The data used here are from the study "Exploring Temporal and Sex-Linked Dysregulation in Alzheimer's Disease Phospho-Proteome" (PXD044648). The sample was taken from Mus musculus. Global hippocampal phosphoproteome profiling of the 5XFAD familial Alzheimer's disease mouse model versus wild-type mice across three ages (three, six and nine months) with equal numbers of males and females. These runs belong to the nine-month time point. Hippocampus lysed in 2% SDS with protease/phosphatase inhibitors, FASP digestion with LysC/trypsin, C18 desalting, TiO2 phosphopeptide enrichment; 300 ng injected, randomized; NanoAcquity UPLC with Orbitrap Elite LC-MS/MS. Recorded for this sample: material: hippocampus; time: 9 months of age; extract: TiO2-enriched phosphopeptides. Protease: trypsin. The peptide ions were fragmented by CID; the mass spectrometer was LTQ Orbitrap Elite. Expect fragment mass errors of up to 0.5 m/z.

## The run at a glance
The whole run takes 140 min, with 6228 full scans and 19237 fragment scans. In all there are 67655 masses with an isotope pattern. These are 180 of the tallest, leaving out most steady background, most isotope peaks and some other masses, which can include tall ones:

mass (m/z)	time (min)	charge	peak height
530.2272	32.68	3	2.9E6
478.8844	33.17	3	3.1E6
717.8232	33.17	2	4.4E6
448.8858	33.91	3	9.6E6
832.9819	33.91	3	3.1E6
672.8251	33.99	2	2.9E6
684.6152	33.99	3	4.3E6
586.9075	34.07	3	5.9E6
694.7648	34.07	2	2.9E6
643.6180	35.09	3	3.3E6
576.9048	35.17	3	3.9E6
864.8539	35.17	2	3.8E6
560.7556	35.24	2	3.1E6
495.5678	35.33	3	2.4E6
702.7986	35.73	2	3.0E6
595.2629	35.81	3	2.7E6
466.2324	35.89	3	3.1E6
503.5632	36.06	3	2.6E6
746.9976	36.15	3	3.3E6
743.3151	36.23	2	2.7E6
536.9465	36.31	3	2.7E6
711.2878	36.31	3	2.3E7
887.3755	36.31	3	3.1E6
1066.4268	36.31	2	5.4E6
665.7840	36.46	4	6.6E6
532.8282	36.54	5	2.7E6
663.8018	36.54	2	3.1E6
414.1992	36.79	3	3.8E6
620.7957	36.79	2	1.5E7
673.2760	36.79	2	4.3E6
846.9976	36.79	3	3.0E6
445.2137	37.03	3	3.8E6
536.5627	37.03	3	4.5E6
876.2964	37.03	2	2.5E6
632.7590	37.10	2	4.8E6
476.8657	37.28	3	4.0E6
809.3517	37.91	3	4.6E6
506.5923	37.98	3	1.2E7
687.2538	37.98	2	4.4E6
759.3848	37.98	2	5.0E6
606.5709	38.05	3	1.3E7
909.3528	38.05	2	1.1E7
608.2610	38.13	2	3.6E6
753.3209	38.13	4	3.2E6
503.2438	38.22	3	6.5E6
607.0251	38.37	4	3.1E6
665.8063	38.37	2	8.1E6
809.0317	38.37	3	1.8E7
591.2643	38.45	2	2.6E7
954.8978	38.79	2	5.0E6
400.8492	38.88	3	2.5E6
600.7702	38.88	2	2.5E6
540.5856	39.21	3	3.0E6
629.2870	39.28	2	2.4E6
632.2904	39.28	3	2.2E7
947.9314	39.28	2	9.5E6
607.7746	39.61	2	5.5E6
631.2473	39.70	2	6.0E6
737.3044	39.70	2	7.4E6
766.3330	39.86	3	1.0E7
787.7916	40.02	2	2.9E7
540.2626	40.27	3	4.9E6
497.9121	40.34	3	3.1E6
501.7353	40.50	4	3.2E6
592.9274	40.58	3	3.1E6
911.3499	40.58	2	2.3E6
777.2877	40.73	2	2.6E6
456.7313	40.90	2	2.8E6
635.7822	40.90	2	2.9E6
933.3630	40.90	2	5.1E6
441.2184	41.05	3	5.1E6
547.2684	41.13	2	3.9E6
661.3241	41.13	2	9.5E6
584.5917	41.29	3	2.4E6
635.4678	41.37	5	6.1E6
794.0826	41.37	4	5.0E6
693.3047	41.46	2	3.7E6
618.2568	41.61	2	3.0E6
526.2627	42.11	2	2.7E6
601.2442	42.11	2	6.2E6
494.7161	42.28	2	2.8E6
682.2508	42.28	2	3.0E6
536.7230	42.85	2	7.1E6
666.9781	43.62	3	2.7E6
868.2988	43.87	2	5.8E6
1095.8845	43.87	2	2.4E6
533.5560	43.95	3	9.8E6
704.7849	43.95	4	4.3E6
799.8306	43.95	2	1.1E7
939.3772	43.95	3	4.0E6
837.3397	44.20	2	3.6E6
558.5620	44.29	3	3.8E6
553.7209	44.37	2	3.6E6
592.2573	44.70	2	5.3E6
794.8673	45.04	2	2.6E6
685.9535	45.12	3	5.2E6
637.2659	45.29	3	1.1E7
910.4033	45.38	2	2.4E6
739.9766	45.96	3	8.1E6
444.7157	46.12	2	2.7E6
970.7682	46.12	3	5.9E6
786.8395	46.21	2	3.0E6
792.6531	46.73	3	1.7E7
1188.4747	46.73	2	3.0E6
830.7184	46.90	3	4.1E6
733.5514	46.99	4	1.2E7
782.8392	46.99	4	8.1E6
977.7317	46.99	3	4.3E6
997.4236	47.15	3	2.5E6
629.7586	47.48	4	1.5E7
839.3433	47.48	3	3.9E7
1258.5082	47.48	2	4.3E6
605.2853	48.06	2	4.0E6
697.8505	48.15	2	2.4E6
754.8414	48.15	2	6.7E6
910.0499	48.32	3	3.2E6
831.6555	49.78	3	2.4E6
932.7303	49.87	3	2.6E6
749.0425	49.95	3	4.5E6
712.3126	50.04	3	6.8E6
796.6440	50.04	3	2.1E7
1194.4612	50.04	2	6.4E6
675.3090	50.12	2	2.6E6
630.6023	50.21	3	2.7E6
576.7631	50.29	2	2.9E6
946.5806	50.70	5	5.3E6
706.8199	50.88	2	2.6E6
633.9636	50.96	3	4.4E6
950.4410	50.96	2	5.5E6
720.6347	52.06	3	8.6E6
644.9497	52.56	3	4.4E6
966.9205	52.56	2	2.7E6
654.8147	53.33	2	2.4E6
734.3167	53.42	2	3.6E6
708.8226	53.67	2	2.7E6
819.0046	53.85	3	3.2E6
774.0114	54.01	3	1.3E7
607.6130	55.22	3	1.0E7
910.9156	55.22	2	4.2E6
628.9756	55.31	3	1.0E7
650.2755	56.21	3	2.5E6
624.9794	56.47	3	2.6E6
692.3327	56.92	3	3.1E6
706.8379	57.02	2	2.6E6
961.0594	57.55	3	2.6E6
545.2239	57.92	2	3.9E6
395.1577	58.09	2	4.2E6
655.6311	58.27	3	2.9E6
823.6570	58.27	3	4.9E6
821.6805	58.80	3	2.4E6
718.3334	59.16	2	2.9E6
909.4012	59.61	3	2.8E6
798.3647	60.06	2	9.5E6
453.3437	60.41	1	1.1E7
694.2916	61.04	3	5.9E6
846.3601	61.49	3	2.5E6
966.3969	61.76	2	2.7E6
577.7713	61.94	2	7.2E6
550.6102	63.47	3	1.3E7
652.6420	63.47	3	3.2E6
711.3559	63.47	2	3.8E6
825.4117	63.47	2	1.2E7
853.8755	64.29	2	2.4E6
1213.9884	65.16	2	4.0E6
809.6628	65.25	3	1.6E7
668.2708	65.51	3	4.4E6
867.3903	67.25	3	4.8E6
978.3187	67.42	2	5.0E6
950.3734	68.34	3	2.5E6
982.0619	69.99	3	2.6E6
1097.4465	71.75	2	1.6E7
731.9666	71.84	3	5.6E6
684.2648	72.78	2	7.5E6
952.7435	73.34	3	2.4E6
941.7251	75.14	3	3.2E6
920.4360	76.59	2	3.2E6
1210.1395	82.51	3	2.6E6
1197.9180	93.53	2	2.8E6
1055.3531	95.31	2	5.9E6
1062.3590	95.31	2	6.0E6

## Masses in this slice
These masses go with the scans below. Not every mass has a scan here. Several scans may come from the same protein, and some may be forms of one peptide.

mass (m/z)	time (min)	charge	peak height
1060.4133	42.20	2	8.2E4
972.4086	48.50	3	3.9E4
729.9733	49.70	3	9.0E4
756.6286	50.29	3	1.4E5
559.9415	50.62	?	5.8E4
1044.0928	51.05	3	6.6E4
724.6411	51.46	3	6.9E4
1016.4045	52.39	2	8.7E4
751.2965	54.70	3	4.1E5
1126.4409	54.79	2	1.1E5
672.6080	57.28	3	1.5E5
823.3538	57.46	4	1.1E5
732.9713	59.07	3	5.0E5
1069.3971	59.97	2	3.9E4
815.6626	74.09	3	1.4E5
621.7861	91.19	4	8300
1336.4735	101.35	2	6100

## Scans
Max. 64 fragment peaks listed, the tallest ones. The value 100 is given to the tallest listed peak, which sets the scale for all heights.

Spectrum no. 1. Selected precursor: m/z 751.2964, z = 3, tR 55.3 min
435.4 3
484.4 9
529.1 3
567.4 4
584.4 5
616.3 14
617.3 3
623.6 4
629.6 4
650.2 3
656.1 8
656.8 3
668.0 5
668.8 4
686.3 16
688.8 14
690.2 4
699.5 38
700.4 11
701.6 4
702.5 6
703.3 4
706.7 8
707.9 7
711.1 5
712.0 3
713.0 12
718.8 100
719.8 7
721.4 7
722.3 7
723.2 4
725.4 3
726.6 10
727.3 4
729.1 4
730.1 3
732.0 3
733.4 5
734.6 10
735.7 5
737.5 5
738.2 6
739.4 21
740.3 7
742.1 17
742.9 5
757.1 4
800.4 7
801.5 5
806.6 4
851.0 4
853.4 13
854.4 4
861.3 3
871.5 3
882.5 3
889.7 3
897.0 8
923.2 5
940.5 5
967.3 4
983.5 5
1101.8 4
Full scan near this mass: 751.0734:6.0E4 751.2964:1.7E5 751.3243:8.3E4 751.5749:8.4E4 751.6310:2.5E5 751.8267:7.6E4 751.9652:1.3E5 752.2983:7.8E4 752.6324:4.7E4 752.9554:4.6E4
Explained peaks: {"484.4": "y(8)^2+", "616.3": "y(10)^2+", "897.0": "y(15)^2+", "688.8": "y(18)^3+", "686.3": "y(6)-NH3", "726.6": "b(14)-H3PO4^2+", "699.5": "y(12)-H3PO4^2+ or y(11)^2+", "739.4": "b(8)-H2O or y(12)-H2O^2+", "853.4": "y(14)^2+ or y(7)-NH3", "718.8": "precursor-H3PO4^3+"}
Proposed peptide: MGPSSSPIPS[Phospho]PS[Phospho]PS[Phospho]PTDSKR
Match probability: 80%
Runners-up: MGPSSSPIPS[Phospho]PS[Phospho]PSPTDS[Phospho]KR (prob. 5%); MGPSSS[Phospho]PIPSPS[Phospho]PS[Phospho]PTDSKR (prob. 5%)
The peaks do not settle the modification site.
Protein: Protein kinase C gamma type (Prkcg, P63318)

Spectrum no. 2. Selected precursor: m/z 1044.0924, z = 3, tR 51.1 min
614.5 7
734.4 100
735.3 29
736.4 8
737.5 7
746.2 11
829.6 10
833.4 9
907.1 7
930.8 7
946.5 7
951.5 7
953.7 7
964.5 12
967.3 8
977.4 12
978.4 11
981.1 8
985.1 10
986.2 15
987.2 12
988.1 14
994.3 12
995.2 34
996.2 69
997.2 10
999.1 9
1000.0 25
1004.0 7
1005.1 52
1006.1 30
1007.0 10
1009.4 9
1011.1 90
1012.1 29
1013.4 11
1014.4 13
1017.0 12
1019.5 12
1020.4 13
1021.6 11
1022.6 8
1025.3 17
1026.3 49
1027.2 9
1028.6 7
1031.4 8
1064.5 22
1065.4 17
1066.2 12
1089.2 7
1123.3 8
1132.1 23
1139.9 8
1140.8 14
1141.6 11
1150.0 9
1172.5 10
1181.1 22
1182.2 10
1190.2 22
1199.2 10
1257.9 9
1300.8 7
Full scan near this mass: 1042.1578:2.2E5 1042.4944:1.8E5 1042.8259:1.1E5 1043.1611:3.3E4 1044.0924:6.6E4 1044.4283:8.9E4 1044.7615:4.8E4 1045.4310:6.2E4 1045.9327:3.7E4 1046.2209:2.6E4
Explained peaks: {"734.4": "y(8)", "833.4": "y(9)", "1064.5": "y(12)", "746.2": "y(16)^2+", "829.6": "y(17)^2+", "981.1": "y(20)^2+", "1031.4": "y(21)^2+", "1026.3": "y(22)-H3PO4^2+", "985.1": "b(18)-H3PO4^2+", "1028.6": "b(19)-H3PO4^2+", "977.4": "y(11) or b(17)^2+", "1011.1": "precursor-H3PO4^3+", "735.3": "y(8) M+1", "1065.4": "y(12) M+1"}
Proposed peptide: EDKS[Phospho]PSEESTTTTS[Phospho]PESISGSVPSSGSSGR
Match probability: 45%
Runners-up: EDKSPS[Phospho]EESTTTTS[Phospho]PESISGSVPSSGSSGR (prob. 10%); EDKS[Phospho]PSEESTTTTSPES[Phospho]ISGSVPSSGSSGR (prob. 5%)
The peaks do not settle the modification site.
Protein: UV excision repair protein RAD23 homolog A (Rad23a, P54726), if the peptide is right

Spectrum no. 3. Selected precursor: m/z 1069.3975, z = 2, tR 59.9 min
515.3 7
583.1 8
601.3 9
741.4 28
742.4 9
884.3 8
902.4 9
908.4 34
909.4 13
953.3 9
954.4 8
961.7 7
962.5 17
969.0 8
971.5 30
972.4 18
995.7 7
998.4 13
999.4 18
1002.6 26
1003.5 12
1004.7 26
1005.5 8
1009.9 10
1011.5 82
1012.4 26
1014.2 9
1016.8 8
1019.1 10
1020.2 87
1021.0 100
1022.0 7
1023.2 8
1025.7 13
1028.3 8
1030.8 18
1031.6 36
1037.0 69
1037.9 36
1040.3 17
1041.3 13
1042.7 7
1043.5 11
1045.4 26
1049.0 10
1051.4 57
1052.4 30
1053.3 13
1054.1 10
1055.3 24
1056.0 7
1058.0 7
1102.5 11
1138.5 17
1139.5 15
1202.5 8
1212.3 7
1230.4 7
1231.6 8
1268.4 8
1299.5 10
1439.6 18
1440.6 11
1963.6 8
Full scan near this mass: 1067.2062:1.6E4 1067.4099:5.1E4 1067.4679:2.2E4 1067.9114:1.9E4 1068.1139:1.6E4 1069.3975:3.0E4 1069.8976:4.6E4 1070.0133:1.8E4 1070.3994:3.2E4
Explained peaks: {"515.3": "y(4)", "741.4": "y(6)", "908.4": "y(7)", "1138.5": "y(9)", "1439.6": "y(12)", "1230.4": "b(11)", "1963.6": "b(17)", "995.7": "y(17)-H2O^2+", "601.3": "b(6)-H3PO4", "902.4": "b(9)-H3PO4", "1212.3": "b(11)-H2O", "1299.5": "b(12)-H3PO4", "1020.2": "precursor-H3PO4^2+", "742.4": "y(6) M+1", "909.4": "y(7) M+1", "1139.5": "y(9) M+1", "1440.6": "y(12) M+1"}
Proposed peptide: ESDS[Phospho]AEGDETES[Phospho]PEQLVR
Match probability: 70%
Runners-up: ES[Phospho]DSAEGDETES[Phospho]PEQLVR (prob. 25%)
The peaks do not settle the modification site.
Protein: DENN domain-containing protein 1A (Dennd1a, Q8K382)

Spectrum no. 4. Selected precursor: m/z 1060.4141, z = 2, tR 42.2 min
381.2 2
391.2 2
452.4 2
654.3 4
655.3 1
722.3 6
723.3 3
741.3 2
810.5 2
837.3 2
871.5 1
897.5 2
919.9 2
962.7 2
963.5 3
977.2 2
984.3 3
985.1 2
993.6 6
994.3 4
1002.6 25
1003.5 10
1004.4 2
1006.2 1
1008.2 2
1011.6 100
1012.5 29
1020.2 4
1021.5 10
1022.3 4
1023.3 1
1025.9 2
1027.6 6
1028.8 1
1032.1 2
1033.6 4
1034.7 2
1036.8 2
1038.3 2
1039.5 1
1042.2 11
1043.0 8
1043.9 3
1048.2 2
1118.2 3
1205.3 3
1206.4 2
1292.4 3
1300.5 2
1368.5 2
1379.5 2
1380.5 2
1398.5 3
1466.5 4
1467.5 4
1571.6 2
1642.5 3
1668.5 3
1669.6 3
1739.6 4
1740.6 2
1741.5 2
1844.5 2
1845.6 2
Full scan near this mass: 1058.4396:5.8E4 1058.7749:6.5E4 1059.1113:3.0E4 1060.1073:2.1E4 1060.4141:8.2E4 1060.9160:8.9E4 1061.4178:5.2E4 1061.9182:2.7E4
Explained peaks: {"391.2": "y(3)", "722.3": "y(6)", "837.3": "y(7)", "1118.2": "y(10)", "1205.3": "y(11)", "1292.4": "y(12)", "1379.5": "y(13)", "1466.5": "y(14)", "1668.5": "y(16)", "1739.6": "y(17)", "919.9": "y(18)^2+", "654.3": "b(7)", "1002.6": "b(11)", "1398.5": "b(15)", "1844.5": "b(19)", "963.5": "y(9)-H3PO4", "1020.2": "y(10)-H3PO4", "1368.5": "y(14)-H3PO4", "1740.6": "y(18)-H3PO4", "810.5": "b(9)-H2O", "984.3": "b(11)-H2O", "1300.5": "b(15)-H3PO4", "1011.6": "precursor-H3PO4^2+", "655.3": "b(7) M+1", "1003.5": "b(11) M+1", "1206.4": "y(11) M+1", "1669.6": "y(16) M+1", "1741.5": "y(18)-H3PO4 M+1", "1845.6": "b(19) M+1"}
Proposed peptide: APLVASDSSSSGGS[Phospho]DSEDDEK
Match probability: 85%
Runners-up: APLVASDSSSS[Phospho]GGSDSEDDEK (prob. 10%)
The peaks do not settle the modification site.
Protein: Serine/threonine-protein phosphatase 6 regulatory subunit 2 (Ppp6r2, Q8R3Q2)

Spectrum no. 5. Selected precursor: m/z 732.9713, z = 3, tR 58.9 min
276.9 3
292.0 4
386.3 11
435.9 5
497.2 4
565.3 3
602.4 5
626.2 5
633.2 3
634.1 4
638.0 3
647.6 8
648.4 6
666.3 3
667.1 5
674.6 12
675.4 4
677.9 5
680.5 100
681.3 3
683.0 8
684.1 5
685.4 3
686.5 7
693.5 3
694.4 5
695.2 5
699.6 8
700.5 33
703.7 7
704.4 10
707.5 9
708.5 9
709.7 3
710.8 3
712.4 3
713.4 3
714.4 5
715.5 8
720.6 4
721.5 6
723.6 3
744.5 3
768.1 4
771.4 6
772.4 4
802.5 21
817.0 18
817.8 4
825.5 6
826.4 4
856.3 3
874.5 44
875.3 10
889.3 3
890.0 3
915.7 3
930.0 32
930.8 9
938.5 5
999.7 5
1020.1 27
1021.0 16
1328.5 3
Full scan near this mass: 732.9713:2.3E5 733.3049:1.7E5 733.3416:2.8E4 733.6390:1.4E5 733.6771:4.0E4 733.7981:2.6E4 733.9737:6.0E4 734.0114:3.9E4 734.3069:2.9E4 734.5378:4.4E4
Explained peaks: {"674.6": "y(5)", "771.4": "y(6)", "386.3": "y(6)^2+", "677.9": "y(11)^2+", "817.0": "y(13)^2+", "874.5": "y(14)^2+", "938.5": "y(15)^2+", "1020.1": "y(16)^2+", "680.5": "y(16)^3+", "704.4": "y(17)^3+", "565.3": "b(5)", "686.5": "y(12)-H3PO4^2+", "768.1": "y(13)-H3PO4^2+", "1328.5": "b(12)-H3PO4", "700.5": "precursor-H3PO4^3+", "675.4": "y(5) M+1", "772.4": "y(6) M+1"}
Proposed peptide: SAYQDYDSDS[Phospho]DVPEELKR
Match probability: 75%
Runners-up: SAYQDYDS[Phospho]DSDVPEELKR (prob. 25%)
The peaks do not settle the modification site.
Protein: Syndetin (Vps50, Q8CI71)

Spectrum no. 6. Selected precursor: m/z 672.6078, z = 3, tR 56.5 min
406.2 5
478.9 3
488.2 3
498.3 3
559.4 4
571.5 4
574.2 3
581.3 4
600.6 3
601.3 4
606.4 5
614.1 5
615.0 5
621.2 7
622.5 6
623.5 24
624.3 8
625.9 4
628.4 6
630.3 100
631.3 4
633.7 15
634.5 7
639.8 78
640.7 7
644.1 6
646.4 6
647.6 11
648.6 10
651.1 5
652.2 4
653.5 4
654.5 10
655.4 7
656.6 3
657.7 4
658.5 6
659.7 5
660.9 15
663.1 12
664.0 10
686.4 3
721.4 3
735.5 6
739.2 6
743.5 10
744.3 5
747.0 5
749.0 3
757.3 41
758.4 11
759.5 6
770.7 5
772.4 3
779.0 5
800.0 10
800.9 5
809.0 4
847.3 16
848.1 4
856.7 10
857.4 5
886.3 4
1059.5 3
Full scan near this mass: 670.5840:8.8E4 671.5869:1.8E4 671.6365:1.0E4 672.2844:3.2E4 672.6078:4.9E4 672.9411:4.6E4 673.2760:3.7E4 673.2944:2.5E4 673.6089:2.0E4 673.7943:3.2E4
Explained peaks: {"498.3": "y(9)^2+", "630.3": "y(11)^2+", "757.3": "b(8)", "639.8": "precursor-H3PO4^3+", "758.4": "b(8) M+1"}
Proposed peptide: MGPSSSPIPS[Phospho]PSPS[Phospho]PTDSK
Match probability: 30%
Runners-up: MGPSSSPIPS[Phospho]PSPSPTDS[Phospho]K (prob. 30%); MGPSSSPIPS[Phospho]PS[Phospho]PSPTDSK (prob. 10%); MGPSSSPIPS[Phospho]PSPSPT[Phospho]DSK (prob. 10%)
The peaks do not settle the modification site.
Protein: Protein kinase C gamma type (Prkcg, P63318), if the peptide is right

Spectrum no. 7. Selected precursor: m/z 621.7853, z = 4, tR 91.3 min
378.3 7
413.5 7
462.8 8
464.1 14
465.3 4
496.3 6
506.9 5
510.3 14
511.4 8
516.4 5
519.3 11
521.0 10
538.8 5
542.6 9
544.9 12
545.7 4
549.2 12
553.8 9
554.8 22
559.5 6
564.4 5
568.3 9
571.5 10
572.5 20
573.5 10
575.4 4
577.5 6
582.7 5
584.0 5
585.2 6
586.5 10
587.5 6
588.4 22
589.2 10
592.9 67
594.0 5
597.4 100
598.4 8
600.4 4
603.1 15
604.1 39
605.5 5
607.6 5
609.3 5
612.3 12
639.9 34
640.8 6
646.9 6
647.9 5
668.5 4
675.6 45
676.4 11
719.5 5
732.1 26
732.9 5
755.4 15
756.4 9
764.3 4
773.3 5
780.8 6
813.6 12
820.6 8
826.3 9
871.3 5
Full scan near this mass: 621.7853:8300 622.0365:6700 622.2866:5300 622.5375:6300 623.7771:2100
Explained peaks: {"464.1": "y(4)", "755.4": "y(6)", "826.3": "y(7)", "639.9": "y(11)^2+", "675.6": "y(12)^2+", "732.1": "y(13)^2+", "813.6": "y(14)^2+", "604.1": "b(10)^2+", "549.2": "b(5)-H3PO4", "554.8": "b(10)-H3PO4^2+", "597.4": "precursor-H3PO4^4+", "756.4": "y(6) M+1"}
Proposed peptide: TFC[Carbamidomethyl]GT[Phospho]PDYIAPEIIAYQPYGK
Match probability: 60%
Runners-up: T[Phospho]FC[Carbamidomethyl]GTPDYIAPEIIAYQPYGK (prob. 30%)
The peaks do not settle the modification site.
Protein: Protein kinase C gamma type (Prkcg, P63318) (or a close relative)

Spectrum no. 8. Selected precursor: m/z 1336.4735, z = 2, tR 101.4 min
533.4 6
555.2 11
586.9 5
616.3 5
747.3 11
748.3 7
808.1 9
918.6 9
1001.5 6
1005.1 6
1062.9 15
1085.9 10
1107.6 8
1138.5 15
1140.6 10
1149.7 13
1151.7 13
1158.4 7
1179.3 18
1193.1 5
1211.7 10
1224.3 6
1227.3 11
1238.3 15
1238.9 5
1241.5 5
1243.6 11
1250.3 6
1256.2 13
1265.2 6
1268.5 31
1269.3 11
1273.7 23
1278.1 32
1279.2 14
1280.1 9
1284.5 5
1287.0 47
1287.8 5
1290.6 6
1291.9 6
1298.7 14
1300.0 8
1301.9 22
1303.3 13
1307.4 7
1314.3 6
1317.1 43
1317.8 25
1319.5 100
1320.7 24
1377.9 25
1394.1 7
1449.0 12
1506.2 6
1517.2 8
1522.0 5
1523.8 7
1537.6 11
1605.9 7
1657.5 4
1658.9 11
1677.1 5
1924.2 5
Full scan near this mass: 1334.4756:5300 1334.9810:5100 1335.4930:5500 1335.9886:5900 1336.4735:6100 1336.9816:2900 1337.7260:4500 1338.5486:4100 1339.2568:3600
Explained peaks: no assignments
Proposed peptide: not identified

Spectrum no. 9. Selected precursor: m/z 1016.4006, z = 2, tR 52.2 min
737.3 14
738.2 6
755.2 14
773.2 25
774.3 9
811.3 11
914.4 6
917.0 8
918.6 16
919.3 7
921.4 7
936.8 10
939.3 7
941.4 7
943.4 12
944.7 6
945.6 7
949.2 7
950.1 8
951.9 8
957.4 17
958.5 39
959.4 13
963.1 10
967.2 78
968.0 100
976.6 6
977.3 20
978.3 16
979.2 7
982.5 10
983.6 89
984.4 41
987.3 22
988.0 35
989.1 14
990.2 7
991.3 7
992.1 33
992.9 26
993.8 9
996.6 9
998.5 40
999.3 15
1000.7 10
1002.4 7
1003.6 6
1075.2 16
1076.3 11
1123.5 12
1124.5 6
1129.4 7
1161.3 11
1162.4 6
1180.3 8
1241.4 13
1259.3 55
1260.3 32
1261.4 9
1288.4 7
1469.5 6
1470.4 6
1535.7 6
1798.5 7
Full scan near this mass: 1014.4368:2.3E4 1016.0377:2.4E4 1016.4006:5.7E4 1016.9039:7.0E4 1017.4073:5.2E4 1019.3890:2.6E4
Explained peaks: {"811.3": "y(7)", "978.3": "y(8)", "1075.2": "y(9)", "1259.3": "y(11)", "1469.5": "y(13)", "914.4": "y(17)^2+", "773.2": "b(8)", "957.4": "b(10)", "1798.5": "b(17)", "977.3": "y(9)-H3PO4", "1161.3": "y(11)-H3PO4", "1241.4": "y(11)-H2O", "755.2": "b(8)-H2O", "939.3": "b(10)-H2O", "1123.5": "b(12)-H3PO4", "967.2": "precursor-H3PO4^2+", "774.3": "b(8) M+1", "979.2": "y(8) M+1", "1076.3": "y(9) M+1", "1124.5": "b(12)-H3PO4 M+1", "1260.3": "y(11) M+1", "1470.4": "y(13) M+1"}
Proposed peptide: M[Oxidation]GPSSSPIPSPS[Phospho]PS[Phospho]PTDSK
Match probability: 60%
Runners-up: M[Oxidation]GPSSSPIPSPS[Phospho]PSPTDS[Phospho]K (prob. 15%); M[Oxidation]GPSSSPIPSPSPS[Phospho]PTDS[Phospho]K (prob. 10%); M[Oxidation]GPSSSPIPSPS[Phospho]PSPT[Phospho]DSK (prob. 5%)
The peaks do not settle the modification site.
Protein: Protein kinase C gamma type (Prkcg, P63318)

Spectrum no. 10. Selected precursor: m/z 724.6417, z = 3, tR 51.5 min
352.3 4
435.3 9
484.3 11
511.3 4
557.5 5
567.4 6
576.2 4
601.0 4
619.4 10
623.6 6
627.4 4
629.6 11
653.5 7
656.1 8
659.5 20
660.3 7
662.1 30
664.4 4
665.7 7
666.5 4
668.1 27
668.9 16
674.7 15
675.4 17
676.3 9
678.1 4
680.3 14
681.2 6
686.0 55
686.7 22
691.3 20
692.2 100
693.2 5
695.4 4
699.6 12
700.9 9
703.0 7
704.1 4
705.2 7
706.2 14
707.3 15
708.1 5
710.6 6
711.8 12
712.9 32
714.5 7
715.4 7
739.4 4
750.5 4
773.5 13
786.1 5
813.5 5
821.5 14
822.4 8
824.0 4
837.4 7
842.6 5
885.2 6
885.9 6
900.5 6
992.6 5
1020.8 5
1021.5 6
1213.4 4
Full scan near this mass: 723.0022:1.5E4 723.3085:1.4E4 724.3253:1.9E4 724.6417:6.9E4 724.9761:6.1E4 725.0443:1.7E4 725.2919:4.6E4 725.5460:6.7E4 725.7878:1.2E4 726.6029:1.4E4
Explained peaks: {"484.3": "y(8)^2+", "668.1": "y(12)^2+", "773.5": "y(14)^2+", "900.5": "y(16)^2+", "992.6": "y(18)^2+", "662.1": "y(18)^3+", "627.4": "b(6)", "837.4": "b(8)", "435.3": "y(8)-H3PO4^2+", "619.4": "y(12)-H3PO4^2+", "659.5": "y(12)-H2O^2+", "706.2": "b(7)-H2O", "739.4": "b(8)-H3PO4", "686.0": "b(14)-H3PO4^2+", "629.6": "y(18)-H3PO4^3+ or y(17)^3+", "692.2": "precursor-H3PO4^3+"}
Proposed peptide: MGPSSS[Phospho]PIPSPSPS[Phospho]PTDSKR
Match probability: 30%
Runners-up: MGPSS[Phospho]SPIPSPSPS[Phospho]PTDSKR (prob. 25%); MGPS[Phospho]SSPIPSPSPS[Phospho]PTDSKR (prob. 15%); MGPSSS[Phospho]PIPSPS[Phospho]PSPTDSKR (prob. 5%)
The peaks do not settle the modification site.
Protein: Protein kinase C gamma type (Prkcg, P63318), if the peptide is right

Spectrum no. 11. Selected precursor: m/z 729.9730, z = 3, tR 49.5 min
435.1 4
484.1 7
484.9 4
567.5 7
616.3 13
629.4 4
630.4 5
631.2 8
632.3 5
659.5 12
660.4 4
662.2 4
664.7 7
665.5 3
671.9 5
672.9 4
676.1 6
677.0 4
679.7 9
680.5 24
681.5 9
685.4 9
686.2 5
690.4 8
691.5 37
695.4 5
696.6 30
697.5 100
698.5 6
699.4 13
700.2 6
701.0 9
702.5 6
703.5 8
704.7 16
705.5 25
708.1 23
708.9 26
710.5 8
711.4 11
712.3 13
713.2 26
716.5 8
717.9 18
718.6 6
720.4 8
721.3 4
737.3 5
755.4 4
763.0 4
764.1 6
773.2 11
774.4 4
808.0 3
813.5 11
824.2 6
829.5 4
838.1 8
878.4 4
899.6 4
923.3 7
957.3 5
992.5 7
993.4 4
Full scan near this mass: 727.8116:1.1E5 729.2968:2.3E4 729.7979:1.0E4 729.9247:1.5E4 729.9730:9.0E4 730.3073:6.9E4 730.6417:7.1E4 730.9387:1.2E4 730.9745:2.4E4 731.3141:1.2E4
Explained peaks: {"703.5": "y(6)", "616.3": "y(10)^2+", "708.1": "y(12)^2+", "813.5": "y(14)^2+", "992.5": "y(18)^2+", "773.2": "b(8)", "957.3": "b(10)", "685.4": "y(6)-H2O", "699.4": "y(12)-H2O^2+", "697.5": "precursor-H3PO4^3+", "686.2": "y(6)-H2O M+1", "774.4": "b(8) M+1"}
Proposed peptide: M[Oxidation]GPSSSPIPSPS[Phospho]PS[Phospho]PTDSKR
Match probability: 65%
Runners-up: M[Oxidation]GPSSSPIPSPS[Phospho]PSPTDS[Phospho]KR (prob. 15%); M[Oxidation]GPSSSPIPSPS[Phospho]PSPT[Phospho]DSKR (prob. 5%); M[Oxidation]GPSSSPIPS[Phospho]PSPS[Phospho]PTDSKR (prob. 5%)
The peaks do not settle the modification site.
Protein: Protein kinase C gamma type (Prkcg, P63318)

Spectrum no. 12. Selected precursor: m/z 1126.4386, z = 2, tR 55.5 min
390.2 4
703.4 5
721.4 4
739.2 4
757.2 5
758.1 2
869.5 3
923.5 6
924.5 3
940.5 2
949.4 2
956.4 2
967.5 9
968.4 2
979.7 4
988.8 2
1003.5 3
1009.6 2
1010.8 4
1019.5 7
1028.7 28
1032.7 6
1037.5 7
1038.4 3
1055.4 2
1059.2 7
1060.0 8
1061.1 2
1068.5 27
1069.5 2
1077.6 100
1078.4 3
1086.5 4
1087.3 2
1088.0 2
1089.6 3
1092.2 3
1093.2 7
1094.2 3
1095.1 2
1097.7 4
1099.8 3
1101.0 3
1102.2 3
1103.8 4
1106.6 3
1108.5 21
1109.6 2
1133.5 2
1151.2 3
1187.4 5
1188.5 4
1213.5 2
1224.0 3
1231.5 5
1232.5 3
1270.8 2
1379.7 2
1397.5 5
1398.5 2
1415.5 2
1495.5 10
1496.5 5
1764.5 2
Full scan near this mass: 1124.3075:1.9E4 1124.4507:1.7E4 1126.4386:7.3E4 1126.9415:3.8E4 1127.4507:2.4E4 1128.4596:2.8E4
Explained peaks: {"390.2": "y(3)", "703.4": "y(6)", "967.5": "y(8)", "1231.5": "y(10)", "1495.5": "y(12)", "940.5": "y(16)^2+", "757.2": "b(8)", "869.5": "y(8)-H3PO4", "949.4": "y(8)-H2O", "1133.5": "y(10)-H3PO4", "1397.5": "y(12)-H3PO4", "923.5": "b(10)-H3PO4", "1003.5": "b(10)-H2O", "1187.4": "b(12)-H3PO4", "1077.6": "precursor-H3PO4^2+", "758.1": "b(8) M+1", "924.5": "b(10)-H3PO4 M+1", "968.4": "y(8) M+1", "1188.5": "b(12)-H3PO4 M+1", "1232.5": "y(10) M+1", "1496.5": "y(12) M+1"}
Proposed peptide: MGPSSSPIPS[Phospho]PS[Phospho]PS[Phospho]PTDSKR
Match probability: 85%
Protein: Protein kinase C gamma type (Prkcg, P63318)

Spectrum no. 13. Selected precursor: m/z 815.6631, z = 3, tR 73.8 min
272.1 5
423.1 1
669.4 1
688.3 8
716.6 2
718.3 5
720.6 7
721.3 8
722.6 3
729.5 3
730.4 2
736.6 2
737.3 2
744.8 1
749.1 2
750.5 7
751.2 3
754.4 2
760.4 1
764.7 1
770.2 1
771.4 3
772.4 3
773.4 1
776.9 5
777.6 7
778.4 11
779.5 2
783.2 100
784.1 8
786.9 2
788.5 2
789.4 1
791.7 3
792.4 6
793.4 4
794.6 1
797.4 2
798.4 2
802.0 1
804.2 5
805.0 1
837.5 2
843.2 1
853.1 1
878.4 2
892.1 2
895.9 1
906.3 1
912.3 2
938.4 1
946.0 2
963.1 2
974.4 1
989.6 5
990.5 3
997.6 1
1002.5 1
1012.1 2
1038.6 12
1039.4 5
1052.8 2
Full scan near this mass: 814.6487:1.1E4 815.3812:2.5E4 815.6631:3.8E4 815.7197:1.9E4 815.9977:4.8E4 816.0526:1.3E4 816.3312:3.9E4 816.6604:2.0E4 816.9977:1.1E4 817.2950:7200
Explained peaks: no assignments
Proposed peptide: no confident match

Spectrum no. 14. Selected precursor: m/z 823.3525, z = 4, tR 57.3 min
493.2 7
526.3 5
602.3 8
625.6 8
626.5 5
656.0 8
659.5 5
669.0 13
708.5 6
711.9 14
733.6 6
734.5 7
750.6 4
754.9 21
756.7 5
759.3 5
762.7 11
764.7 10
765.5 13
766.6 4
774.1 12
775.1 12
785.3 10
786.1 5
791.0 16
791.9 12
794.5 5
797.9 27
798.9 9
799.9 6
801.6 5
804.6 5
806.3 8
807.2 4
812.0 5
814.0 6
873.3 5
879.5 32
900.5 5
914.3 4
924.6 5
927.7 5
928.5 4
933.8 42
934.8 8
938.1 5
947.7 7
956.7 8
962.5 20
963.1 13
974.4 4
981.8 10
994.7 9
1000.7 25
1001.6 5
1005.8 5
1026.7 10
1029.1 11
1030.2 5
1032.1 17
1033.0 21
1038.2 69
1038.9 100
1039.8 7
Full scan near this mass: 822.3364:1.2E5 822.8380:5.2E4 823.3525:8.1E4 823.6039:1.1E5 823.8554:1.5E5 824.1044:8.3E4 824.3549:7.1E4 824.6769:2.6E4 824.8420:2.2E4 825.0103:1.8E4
Explained peaks: {"493.2": "y(5)", "785.3": "y(7)", "1029.1": "y(9)", "711.9": "b(21)^3+", "754.9": "b(22)^3+", "797.9": "b(23)^3+", "879.5": "b(25)^3+", "933.8": "b(26)^3+", "962.5": "b(27)^3+", "1000.7": "b(29)^3+", "1038.2": "b(30)^3+", "786.1": "y(7) M+1", "1030.2": "y(9) M+1"}
Proposed peptide: KKS[Phospho]PATPQAKPDGAAGM[Oxidation]AAEEEEDEYSGGLC[Carbamidomethyl]
Match probability: 50%
Runners-up: KKSPAT[Phospho]PQAKPDGAAGM[Oxidation]AAEEEEDEYSGGLC[Carbamidomethyl] (prob. 25%); KKSPATPQAKPDGAAGM[Oxidation]AAEEEEDEY[Phospho]SGGLC[Carbamidomethyl] (prob. 10%); KKSPATPQAKPDGAAGM[Oxidation]AAEEEEDEYS[Phospho]GGLC[Carbamidomethyl] (prob. 5%)
The peaks do not settle the modification site.
Protein: Gamma-soluble NSF attachment protein (Napg, Q9CWZ7)

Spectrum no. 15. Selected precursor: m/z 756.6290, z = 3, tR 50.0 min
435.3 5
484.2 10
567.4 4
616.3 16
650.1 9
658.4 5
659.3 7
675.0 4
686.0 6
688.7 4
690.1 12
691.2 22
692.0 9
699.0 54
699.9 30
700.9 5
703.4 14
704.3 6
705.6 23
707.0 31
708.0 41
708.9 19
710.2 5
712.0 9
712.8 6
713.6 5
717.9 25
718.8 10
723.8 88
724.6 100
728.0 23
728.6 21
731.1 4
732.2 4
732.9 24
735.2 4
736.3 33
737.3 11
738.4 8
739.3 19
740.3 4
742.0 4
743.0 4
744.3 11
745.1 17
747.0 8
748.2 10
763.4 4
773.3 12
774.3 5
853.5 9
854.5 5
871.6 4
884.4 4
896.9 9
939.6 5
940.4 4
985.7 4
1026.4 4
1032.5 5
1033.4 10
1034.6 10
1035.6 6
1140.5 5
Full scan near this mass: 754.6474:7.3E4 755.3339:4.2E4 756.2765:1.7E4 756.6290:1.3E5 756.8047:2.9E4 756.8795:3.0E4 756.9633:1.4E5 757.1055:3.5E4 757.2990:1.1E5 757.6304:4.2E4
Explained peaks: {"703.4": "y(6)", "484.2": "y(8)^2+", "616.3": "y(10)^2+", "748.2": "y(12)^2+", "853.5": "y(14)^2+", "896.9": "y(15)^2+", "1032.5": "y(18)^2+", "708.0": "y(19)^3+", "773.3": "b(8)", "435.3": "y(8)-H3PO4^2+", "567.4": "y(10)-H3PO4^2+", "739.3": "y(12)-H2O^2+", "723.8": "precursor-H3PO4^3+", "704.3": "y(6) M+1"}
Proposed peptide: M[Oxidation]GPSSSPIPS[Phospho]PS[Phospho]PS[Phospho]PTDSKR
Match probability: 75%
Runners-up: M[Oxidation]GPSSS[Phospho]PIPSPS[Phospho]PS[Phospho]PTDSKR (prob. 10%); M[Oxidation]GPSSSPIPS[Phospho]PS[Phospho]PSPTDS[Phospho]KR (prob. 5%)
The peaks do not settle the modification site.
Protein: Protein kinase C gamma type (Prkcg, P63318)

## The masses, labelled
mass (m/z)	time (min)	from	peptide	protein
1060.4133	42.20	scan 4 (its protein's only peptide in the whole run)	APLVASDSSSSGGS[Phospho]DSEDDEK (site uncertain)	Ppp6r2 (rests on one peptide)
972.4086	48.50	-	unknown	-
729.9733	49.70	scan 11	M[Oxidation]GPSSSPIPSPS[Phospho]PS[Phospho]PTDSKR (site uncertain)	Prkcg
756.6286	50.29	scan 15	M[Oxidation]GPSSSPIPS[Phospho]PS[Phospho]PS[Phospho]PTDSKR (site uncertain)	Prkcg
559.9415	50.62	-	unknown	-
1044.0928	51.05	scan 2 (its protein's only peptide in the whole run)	EDKS[Phospho]PSEESTTTTS[Phospho]PESISGSVPSSGSSGR (only a guess)	Rad23a, if the peptide is right (rests on one peptide)
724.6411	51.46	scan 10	MGPSSS[Phospho]PIPSPSPS[Phospho]PTDSKR (only a guess)	Prkcg, if the peptide is right
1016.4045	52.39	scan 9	M[Oxidation]GPSSSPIPSPS[Phospho]PS[Phospho]PTDSK (site uncertain)	Prkcg
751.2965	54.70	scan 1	MGPSSSPIPS[Phospho]PS[Phospho]PS[Phospho]PTDSKR (site uncertain)	Prkcg
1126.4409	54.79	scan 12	MGPSSSPIPS[Phospho]PS[Phospho]PS[Phospho]PTDSKR	Prkcg
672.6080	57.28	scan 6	MGPSSSPIPS[Phospho]PSPS[Phospho]PTDSK (only a guess)	Prkcg, if the peptide is right
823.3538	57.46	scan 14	KKS[Phospho]PATPQAKPDGAAGM[Oxidation]AAEEEEDEYSGGLC[Carbamidomethyl] (site uncertain)	Napg
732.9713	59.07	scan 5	SAYQDYDSDS[Phospho]DVPEELKR (site uncertain)	Vps50
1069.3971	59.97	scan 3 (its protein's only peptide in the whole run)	ESDS[Phospho]AEGDETES[Phospho]PEQLVR (site uncertain)	Dennd1a (rests on one peptide)
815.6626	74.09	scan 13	unknown	-
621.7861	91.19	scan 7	TFC[Carbamidomethyl]GT[Phospho]PDYIAPEIIAYQPYGK (site uncertain)	Prkcg (or a close relative)
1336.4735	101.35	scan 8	unknown	-

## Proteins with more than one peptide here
- Scans 1, 7, 9, 11, 12 and 15: 3 peptides of Protein kinase C gamma type (Prkcg, P63318). These scans cover residues 317-336 and 514-534 of its 697 residues. 1 of the peptides could also come from a close relative. Scans 6 and 10 may belong here too.